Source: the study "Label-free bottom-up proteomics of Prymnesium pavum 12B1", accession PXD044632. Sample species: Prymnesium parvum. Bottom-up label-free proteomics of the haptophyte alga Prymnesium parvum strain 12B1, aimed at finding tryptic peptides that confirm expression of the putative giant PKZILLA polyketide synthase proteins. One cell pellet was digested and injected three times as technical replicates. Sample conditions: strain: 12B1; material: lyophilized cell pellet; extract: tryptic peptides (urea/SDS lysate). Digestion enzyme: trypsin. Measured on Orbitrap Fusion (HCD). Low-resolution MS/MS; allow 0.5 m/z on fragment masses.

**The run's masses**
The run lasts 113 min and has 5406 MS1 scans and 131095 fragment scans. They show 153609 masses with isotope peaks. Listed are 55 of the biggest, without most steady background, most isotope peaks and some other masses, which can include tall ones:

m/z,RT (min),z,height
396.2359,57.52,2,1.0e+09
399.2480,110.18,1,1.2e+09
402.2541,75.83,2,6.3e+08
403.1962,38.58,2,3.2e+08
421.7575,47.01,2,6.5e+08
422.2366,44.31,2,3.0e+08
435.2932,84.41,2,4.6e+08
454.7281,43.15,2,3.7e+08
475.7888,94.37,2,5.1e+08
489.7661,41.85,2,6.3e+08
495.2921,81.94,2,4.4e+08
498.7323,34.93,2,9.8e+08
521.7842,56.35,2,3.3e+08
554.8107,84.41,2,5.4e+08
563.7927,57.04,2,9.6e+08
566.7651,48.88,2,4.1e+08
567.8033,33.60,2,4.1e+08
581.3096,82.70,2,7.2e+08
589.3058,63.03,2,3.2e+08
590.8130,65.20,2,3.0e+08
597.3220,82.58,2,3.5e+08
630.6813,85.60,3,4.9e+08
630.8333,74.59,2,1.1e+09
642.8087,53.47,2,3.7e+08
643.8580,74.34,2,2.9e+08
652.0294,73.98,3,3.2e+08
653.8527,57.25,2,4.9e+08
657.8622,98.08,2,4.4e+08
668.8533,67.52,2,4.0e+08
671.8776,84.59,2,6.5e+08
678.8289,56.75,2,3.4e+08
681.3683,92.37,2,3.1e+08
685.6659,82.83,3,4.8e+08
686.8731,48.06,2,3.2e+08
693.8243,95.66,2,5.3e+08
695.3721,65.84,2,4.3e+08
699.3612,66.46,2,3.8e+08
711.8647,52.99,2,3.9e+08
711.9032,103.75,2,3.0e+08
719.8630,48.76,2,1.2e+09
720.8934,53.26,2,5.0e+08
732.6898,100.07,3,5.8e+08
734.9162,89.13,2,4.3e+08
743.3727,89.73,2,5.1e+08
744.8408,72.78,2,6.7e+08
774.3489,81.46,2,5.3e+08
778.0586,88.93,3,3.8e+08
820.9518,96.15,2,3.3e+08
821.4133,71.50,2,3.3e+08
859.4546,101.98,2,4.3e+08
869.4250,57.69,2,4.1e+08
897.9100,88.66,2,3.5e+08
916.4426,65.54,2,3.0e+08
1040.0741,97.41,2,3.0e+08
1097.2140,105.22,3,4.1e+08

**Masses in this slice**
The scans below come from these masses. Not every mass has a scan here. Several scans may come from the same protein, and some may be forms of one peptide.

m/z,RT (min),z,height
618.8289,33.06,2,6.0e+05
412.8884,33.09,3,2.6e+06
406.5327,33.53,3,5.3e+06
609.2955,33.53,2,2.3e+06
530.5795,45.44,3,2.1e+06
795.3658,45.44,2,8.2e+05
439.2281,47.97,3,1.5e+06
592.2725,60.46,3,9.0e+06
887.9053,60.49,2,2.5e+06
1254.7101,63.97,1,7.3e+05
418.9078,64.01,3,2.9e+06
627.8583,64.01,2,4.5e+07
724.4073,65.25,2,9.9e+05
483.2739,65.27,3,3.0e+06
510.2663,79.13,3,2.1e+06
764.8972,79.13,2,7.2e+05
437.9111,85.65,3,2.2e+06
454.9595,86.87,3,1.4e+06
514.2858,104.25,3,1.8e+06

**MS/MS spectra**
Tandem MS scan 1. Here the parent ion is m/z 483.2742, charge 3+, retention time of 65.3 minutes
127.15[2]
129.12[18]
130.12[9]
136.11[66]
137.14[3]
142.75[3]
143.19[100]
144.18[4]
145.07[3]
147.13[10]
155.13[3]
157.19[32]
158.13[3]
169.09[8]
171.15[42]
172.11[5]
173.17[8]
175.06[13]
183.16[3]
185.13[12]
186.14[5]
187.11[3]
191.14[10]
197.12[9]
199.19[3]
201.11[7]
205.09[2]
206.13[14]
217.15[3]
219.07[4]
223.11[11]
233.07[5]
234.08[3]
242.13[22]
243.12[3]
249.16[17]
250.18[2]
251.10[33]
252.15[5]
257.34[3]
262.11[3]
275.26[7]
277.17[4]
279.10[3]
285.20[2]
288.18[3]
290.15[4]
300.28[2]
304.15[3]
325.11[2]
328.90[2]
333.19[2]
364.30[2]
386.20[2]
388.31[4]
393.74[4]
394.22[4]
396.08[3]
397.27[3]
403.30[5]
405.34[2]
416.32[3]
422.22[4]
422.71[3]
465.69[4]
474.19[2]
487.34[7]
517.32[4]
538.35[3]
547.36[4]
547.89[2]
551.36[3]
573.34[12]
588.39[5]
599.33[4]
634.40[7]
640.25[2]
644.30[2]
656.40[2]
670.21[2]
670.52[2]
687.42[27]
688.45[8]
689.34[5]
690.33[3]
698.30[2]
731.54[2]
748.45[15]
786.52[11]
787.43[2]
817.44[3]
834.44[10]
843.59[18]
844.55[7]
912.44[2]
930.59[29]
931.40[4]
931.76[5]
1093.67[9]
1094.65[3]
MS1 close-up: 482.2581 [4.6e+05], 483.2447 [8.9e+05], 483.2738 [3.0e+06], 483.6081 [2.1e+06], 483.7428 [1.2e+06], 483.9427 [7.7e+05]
Assigned peaks: a2 (143.19) | imm Y (136.11) | b2 (171.15) | y9 (930.59) | b3 (242.13) | y8 (843.59) | y1-18 (129.12) | y7 (786.52) | y1 (147.13) | y10 (1093.67) | y8 isotope (844.55) | y2 (275.26) | y5 (588.39) | y3 (388.31) | y4 (517.32) | y7^2 (393.74) | y10^2 (547.36) | y10 isotope (1094.65) | y7 isotope (787.43)
Assignment: GLALYSGPTAELKK (0.99)

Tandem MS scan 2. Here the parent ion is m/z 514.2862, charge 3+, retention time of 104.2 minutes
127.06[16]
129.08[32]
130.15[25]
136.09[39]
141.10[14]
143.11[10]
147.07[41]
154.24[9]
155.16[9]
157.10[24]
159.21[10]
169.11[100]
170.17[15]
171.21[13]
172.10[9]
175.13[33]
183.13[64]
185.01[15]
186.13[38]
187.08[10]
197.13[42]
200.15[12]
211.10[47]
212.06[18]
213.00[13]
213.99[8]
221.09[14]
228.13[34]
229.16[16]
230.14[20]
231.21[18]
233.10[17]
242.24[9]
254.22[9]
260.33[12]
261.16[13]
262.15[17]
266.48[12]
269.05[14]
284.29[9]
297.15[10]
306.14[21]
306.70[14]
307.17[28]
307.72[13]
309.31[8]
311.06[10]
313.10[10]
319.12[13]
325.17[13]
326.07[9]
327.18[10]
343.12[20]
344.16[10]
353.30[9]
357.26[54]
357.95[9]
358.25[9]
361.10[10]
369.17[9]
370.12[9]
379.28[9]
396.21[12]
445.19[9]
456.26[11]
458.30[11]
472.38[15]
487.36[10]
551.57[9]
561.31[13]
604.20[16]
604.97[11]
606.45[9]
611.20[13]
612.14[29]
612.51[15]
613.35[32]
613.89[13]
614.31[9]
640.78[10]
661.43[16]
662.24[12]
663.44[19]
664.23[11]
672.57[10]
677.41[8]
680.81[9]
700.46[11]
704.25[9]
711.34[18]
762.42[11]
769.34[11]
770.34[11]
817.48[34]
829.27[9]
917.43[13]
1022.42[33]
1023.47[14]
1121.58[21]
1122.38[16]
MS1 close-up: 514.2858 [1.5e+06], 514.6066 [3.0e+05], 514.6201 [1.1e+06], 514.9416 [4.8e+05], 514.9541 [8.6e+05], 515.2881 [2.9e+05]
Assigned peaks: no assignments
Assignment: not identified

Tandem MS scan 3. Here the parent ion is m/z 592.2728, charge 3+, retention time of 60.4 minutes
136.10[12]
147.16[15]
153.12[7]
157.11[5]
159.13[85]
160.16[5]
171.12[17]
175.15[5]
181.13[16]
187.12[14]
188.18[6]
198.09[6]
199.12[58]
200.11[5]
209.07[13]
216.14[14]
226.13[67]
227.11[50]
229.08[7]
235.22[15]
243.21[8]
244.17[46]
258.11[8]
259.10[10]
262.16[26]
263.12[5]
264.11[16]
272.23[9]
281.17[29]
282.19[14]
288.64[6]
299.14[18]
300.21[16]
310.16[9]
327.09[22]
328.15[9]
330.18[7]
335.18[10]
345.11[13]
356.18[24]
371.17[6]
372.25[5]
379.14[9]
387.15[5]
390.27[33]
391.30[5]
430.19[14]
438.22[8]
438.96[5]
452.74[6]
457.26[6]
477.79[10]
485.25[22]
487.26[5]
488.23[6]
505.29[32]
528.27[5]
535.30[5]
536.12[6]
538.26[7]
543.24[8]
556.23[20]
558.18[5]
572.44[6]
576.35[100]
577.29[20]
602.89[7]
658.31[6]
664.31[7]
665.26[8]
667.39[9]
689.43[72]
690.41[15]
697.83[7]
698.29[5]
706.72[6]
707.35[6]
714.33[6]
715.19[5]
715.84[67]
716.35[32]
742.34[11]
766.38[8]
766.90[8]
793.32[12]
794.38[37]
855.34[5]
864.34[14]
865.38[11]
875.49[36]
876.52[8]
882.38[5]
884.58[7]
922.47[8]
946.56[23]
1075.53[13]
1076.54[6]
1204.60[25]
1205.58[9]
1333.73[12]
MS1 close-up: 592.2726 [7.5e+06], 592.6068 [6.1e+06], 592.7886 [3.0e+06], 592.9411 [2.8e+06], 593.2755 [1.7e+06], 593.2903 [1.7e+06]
Assigned peaks: y5 (576.35) | imm W (159.13) | y6 (689.43) | b2-18 (226.13) | y12^2 (715.84) | b2 (244.17) | y7 (875.49) | y3 (390.27) | y4 (505.29) | y2 (262.16) | y10 (1204.60) | y8 (946.56) | b3-18 (327.09) | y5 isotope (577.29) | y6 isotope (690.41) | y1 (147.16) | a2 (216.14) | b3 (345.11) | y9 (1075.53) | y11 (1333.73) | y12^3 (477.79) | y10 isotope (1205.58) | y11^2 (667.39) | y7 isotope (876.52) | y13^2 (766.38) | y7^2 (438.22) | y10^2 (602.89) | y9^2 (538.26) | y11-18^2 (658.31) | y9 isotope (1076.54) | y5^2 (288.64) | y4-17 (488.23) | b8-18 (882.38) | y4-18 (487.26) | y3 isotope (391.30)
Assignment: ENTPEEEAWLADKDK (0.99)

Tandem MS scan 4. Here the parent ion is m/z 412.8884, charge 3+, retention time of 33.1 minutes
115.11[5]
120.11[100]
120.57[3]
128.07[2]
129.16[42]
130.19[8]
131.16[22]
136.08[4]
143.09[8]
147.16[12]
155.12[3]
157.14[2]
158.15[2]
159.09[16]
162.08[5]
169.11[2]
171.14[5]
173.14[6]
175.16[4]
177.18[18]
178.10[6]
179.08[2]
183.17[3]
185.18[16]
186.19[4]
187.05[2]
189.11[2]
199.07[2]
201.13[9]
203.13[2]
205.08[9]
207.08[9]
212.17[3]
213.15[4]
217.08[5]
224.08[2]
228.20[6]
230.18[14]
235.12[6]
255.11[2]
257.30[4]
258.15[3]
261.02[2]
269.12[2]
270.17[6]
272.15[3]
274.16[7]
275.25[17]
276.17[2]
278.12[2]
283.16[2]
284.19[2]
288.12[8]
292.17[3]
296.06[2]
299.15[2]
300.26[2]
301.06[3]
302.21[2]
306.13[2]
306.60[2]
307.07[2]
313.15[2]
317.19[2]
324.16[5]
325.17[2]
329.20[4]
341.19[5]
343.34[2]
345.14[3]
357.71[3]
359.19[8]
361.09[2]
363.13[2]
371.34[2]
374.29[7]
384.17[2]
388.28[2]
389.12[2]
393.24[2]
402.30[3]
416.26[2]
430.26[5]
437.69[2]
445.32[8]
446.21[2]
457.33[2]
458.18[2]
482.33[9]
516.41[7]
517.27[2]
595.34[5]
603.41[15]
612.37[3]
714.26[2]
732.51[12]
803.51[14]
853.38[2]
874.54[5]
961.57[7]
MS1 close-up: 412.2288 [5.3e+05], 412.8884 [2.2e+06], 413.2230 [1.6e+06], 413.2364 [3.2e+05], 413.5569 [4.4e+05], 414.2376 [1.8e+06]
Assigned peaks: imm F (120.11) | b2 or y1-18 (129.16) | y2 (275.25) | y6 (603.41) | y8 (803.51) | y1 (147.16) | y7 (732.51) | y4 (445.32) | y5 (516.41) | y10 (961.57) | y3 (374.29) | y9 (874.54) | y8^2 (402.30) | y5 isotope (517.27) | b5-18 (416.26) | y4 isotope (446.21)
Assignment: AGFSAAESAAVKK (0.99)

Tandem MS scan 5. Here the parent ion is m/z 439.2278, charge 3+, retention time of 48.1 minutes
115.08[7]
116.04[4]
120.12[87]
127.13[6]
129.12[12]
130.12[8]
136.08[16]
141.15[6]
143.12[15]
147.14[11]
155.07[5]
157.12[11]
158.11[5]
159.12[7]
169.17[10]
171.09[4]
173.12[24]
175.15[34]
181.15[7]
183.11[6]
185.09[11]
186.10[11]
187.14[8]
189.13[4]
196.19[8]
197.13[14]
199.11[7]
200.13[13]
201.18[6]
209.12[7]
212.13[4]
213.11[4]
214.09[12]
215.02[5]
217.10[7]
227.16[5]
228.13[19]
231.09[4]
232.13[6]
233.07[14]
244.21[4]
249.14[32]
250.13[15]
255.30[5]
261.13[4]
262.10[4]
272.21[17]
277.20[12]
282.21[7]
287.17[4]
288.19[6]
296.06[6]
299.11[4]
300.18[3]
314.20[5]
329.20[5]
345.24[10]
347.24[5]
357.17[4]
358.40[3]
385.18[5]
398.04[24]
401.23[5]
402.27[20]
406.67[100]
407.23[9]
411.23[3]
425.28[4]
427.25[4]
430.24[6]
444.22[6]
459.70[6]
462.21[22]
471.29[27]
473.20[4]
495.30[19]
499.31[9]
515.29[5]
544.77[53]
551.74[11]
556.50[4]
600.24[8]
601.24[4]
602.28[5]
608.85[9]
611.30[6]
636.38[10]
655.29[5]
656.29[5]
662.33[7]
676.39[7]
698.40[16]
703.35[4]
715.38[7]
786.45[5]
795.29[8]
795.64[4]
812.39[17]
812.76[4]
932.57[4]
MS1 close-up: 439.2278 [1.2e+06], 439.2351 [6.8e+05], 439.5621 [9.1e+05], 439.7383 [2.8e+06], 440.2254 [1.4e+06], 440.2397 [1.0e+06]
Assigned peaks: y7^2 (406.67) | imm F (120.12) | y9^2 (544.77) | y1 (175.15) | y8^2 (471.29) | b3 (228.13) | y7 (812.39) | y2 (272.21) | y6-17 (698.40) | a3 (200.13) | y1-18 (157.12) | y4 (499.31) | b2 (115.08) | y6 (715.38)
Assignment: GGLFEPSEARPR (0.99)

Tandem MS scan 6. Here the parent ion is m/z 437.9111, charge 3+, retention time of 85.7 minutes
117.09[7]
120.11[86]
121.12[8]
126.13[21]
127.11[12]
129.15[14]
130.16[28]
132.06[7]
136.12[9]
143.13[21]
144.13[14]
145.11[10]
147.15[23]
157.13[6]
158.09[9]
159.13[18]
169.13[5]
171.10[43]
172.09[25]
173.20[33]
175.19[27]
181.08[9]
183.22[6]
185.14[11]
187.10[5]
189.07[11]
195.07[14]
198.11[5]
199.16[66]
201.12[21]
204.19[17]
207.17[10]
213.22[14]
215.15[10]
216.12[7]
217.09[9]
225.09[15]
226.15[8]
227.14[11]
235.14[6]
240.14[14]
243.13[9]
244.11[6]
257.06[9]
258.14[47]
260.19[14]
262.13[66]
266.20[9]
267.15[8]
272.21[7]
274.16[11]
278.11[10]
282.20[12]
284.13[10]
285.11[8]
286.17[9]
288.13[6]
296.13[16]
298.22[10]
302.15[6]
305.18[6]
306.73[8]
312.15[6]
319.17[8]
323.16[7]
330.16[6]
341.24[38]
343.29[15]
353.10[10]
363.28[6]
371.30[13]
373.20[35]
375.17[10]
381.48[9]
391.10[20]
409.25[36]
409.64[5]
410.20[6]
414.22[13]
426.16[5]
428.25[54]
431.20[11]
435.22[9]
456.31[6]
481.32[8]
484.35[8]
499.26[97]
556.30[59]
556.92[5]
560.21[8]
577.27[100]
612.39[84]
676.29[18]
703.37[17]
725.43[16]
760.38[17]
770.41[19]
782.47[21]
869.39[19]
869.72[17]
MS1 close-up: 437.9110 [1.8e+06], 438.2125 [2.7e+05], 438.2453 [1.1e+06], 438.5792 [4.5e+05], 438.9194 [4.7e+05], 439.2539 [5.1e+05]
Assigned peaks: y5 (499.26) | y6 (612.39) | y4 (428.25) | y3^2 (171.10) | y3 (341.24) | y1 (147.15) | y8 (782.47) | y2 (204.19) | y7 (725.43) | y1-18 (129.15) | a2 (189.07) | y9^2 (435.22) | b2 (217.09) | y5-18 (481.32) | y6^2 (306.73) | y3-18 (323.16) | y7^2 (363.28) | b3-18 (312.15) | a3 (302.15) | b3 (330.16) | y2-17 (187.10)
Assignment: ESLLSGLLASHGK (0.99)

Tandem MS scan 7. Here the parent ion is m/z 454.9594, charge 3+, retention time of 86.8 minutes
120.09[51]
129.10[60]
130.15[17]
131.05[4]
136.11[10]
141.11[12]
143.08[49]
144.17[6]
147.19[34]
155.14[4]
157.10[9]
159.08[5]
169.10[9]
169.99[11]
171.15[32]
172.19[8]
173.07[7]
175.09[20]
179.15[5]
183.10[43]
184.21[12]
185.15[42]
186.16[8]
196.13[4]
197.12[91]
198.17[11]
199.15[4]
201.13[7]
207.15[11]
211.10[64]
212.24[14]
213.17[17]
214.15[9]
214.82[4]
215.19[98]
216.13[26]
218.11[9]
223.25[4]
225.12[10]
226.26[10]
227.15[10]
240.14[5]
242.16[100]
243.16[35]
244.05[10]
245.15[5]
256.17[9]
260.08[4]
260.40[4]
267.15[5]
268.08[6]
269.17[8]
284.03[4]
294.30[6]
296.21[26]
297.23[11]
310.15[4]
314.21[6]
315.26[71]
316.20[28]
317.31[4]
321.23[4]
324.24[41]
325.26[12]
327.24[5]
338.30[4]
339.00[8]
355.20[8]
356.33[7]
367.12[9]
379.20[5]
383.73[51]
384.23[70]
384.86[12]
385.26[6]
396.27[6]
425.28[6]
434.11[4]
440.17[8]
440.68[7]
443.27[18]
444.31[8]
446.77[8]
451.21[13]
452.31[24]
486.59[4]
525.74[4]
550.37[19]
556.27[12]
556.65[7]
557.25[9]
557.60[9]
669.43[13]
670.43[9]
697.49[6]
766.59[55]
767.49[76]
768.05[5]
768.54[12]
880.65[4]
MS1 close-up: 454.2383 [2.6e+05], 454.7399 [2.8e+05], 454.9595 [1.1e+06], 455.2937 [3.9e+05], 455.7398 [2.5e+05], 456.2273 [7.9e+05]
Assigned peaks: a2 (215.19) | y3 (315.26) | y7^2 (384.23) | y1-18 (129.10) | y7 (766.59) | y1 (147.19) | b3-18 (296.21) | y4 (443.27) | y6 (669.43) | y2 (218.11) | b7-18^2 (339.00) | y2-17 (201.13) | b3 (314.21)
Assignment: ELAAVLPLLKPAK (0.99)

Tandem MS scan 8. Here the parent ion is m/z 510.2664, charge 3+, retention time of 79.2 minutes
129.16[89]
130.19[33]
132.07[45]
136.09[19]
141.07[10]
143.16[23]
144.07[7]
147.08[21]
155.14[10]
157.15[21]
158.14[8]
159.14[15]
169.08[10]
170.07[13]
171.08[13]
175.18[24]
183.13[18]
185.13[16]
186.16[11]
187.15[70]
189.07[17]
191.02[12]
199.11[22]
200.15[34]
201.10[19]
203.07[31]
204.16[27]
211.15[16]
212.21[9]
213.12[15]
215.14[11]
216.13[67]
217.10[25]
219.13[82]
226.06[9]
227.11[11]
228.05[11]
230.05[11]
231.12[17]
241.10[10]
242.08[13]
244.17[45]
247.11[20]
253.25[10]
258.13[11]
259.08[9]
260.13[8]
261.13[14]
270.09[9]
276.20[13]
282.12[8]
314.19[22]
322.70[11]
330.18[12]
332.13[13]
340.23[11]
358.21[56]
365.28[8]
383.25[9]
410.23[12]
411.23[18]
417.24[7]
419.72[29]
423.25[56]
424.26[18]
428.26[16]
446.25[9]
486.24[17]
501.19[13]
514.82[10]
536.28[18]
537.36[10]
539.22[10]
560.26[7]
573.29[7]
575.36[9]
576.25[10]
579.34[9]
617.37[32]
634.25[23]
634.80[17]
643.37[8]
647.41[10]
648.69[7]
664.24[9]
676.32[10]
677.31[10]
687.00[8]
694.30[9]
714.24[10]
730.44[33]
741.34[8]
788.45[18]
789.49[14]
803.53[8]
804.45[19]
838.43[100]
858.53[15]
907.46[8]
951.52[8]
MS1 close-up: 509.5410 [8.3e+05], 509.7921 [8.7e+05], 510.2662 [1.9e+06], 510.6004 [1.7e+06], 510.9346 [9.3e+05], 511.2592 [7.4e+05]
Assigned peaks: y1-18 (129.16) | a2 (216.13) | y4 (358.21) | y7 (730.44) | y6 (617.37) | y2 (204.16) | y1 (147.08) | y5 or y9^2 (486.24) | imm W (159.14) | y8 (858.53) | y3 (261.13) | b4 (501.19) | y4-18 (340.23) | y10^2 (514.82) | y11^2 (579.34)
Assignment: GWQEGLQLMKPGGK (0.99)

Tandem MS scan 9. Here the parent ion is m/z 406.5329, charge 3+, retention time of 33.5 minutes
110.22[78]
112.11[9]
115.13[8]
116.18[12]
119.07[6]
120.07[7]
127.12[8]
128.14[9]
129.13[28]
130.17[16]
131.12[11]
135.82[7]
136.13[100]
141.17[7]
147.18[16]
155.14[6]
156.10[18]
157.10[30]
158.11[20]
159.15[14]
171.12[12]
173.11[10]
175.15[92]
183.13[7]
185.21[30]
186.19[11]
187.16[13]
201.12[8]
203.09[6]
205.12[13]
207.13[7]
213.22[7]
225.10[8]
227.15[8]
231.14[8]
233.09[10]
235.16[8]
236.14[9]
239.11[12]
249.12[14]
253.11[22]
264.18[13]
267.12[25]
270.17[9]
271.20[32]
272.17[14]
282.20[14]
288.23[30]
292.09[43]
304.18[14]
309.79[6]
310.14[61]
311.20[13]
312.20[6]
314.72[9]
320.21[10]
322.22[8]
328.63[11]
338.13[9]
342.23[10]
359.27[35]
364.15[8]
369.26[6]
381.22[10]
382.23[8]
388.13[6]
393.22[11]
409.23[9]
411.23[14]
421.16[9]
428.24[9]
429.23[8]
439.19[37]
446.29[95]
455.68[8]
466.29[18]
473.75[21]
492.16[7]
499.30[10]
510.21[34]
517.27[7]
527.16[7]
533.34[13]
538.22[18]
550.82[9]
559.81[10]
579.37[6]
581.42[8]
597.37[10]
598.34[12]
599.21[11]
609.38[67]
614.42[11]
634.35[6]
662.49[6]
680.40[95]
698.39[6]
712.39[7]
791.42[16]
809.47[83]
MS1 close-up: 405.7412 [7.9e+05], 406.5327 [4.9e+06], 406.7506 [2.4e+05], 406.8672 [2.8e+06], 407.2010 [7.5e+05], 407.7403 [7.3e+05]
Assigned peaks: imm Y (136.13) | y4 (446.29) | y6 (680.40) | y1 (175.15) | y7 (809.47) | imm H (110.22) | y5 (609.38) | y3 (359.27) | y2-17 (271.20) | b2 (157.10) | y2 (288.23) | a2 (129.13) | y8^2 (473.75) | b5 (538.22) | b4^2 (205.12) | y10^2 (559.81) | a4 (381.22) | y3-17 (342.23) | b4 (409.23) | y4-18 (428.24)
Assignment: VGDHEAYSALR (0.99)

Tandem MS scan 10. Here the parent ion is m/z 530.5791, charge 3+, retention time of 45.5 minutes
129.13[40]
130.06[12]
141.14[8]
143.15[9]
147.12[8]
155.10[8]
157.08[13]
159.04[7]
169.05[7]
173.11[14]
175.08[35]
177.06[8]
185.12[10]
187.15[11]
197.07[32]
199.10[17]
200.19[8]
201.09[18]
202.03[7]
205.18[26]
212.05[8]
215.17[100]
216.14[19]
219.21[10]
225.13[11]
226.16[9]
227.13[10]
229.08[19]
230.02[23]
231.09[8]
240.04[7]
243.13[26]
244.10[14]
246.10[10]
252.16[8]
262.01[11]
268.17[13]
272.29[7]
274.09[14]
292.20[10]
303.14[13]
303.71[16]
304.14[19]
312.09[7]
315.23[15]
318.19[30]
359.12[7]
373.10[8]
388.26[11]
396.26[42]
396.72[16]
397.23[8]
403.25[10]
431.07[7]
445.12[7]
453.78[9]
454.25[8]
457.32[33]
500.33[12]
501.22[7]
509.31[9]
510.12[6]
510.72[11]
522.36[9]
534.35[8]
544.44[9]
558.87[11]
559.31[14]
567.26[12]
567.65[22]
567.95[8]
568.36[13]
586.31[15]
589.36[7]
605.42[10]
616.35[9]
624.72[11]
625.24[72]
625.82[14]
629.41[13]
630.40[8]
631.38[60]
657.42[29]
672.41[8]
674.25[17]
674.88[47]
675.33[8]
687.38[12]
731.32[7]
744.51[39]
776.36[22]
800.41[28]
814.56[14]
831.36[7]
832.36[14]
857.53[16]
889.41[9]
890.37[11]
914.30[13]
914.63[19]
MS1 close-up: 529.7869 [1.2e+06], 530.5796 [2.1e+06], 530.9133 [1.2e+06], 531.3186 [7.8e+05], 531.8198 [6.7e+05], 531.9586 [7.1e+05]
Assigned peaks: a2 (215.17) | y10^2 (625.24) | y6^2 (396.26) | y1 (175.08) | b4 (457.32) | b2 (243.13) | y11^2 (674.25) | y9^2 (567.26) | b2-18 (225.13) | y4 (605.42) | y7^2 (453.78)
Assignment: ELVDNIDADC(cam)NRR (0.99)

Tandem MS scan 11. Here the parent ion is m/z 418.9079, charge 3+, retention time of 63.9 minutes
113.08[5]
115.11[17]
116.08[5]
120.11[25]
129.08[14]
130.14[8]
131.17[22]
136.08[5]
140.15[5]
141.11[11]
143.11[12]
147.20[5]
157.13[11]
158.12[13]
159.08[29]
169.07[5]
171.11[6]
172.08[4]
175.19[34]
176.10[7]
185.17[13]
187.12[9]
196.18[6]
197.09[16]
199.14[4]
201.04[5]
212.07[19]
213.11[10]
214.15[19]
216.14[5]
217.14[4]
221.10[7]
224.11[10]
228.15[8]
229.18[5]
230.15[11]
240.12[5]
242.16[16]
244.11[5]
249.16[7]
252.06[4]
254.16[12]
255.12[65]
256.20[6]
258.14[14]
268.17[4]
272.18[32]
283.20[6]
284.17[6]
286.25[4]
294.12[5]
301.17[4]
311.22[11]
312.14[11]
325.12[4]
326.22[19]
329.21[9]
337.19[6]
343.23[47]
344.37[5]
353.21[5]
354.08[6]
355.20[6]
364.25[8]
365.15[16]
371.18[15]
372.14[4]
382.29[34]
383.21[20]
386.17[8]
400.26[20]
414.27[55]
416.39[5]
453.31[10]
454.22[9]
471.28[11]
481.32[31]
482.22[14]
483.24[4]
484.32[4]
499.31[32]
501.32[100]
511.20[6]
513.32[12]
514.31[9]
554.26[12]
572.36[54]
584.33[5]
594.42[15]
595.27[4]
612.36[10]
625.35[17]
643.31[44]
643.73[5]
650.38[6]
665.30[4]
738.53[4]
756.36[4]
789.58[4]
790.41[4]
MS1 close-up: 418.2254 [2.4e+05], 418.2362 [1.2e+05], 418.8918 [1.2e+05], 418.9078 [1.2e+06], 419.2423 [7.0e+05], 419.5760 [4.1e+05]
Assigned peaks: y5 (501.32) | y2-17 (255.12) | y4 (414.27) | y6 (572.36) | y3 (343.23) | y7 (643.31) | y1 (175.19) | b4-18 (382.29) | y2 (272.18) | b5 (499.31) | b5-18 (481.32) | b4 (400.26) | a2 (214.15) | y3-17 (326.22) | b2 (242.16) | b6-18 (594.42) | y1-17 (158.12) | y2-18 (254.16) | b3-18 (311.22) | y1-18 (157.13) | a5 (471.28) | b6 (612.36) | b3 (329.21) | a3 (301.17) | y8 (756.36) | b6-18 isotope (595.27)
Assignment: QLSAVIAASAAPR (0.99)

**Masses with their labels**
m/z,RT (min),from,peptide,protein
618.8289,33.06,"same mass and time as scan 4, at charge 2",AGFSAAESAAVKK,Photosystem II 12 kDa extrinsic protein (A0AB34JD60)
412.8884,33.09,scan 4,AGFSAAESAAVKK,Photosystem II 12 kDa extrinsic protein (A0AB34JD60)
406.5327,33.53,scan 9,VGDHEAYSALR,Uncharacterized protein (A0AB34JZM0)
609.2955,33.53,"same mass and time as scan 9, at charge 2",VGDHEAYSALR,Uncharacterized protein (A0AB34JZM0)
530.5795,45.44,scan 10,ELVDNIDADC(cam)NRR,Uncharacterized protein (A0AB34JZM0)
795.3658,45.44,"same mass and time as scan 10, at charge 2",ELVDNIDADC(cam)NRR,Uncharacterized protein (A0AB34JZM0)
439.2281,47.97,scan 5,GGLFEPSEARPR,CRAL-TRIO domain-containing protein (A0AB34JK87)
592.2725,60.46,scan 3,ENTPEEEAWLADKDK,Uncharacterized protein (A0AB34JKP4)
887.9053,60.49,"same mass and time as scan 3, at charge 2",ENTPEEEAWLADKDK,Uncharacterized protein (A0AB34JKP4)
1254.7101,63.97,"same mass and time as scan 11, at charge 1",QLSAVIAASAAPR,Uncharacterized protein (A0AB34JKP4)
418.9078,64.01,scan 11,QLSAVIAASAAPR,Uncharacterized protein (A0AB34JKP4)
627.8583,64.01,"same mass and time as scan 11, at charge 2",QLSAVIAASAAPR,Uncharacterized protein (A0AB34JKP4)
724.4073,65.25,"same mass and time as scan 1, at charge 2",GLALYSGPTAELKK,Rab GDP dissociation inhibitor (A0AB34J913)
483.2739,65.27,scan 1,GLALYSGPTAELKK,Rab GDP dissociation inhibitor (A0AB34J913)
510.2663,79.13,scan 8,GWQEGLQLMKPGGK,peptidylprolyl isomerase (A0AB34J3K9)
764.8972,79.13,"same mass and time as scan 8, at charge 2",GWQEGLQLMKPGGK,peptidylprolyl isomerase (A0AB34J3K9)
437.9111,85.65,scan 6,ESLLSGLLASHGK,Rab GDP dissociation inhibitor (A0AB34J913)
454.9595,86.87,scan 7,ELAAVLPLLKPAK,Rab GDP dissociation inhibitor (A0AB34J913)
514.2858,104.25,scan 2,unassigned,-

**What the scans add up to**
- Scans 1, 6 and 7: 3 peptides of Rab GDP dissociation inhibitor (AB1Y20_003888, A0AB34J913). These scans cover residues 49-61, 234-247 and 424-436 of its 492 residues.
- Scans 3 and 11: 2 peptides of Uncharacterized protein (AB1Y20_017598, A0AB34JKP4). These scans cover residues 14-26 and 218-232 of its 250 residues.
- Scans 9 and 10: 2 peptides of Uncharacterized protein (AB1Y20_009044, A0AB34JZM0). These scans cover residues 326-338 and 478-488 of its 552 residues.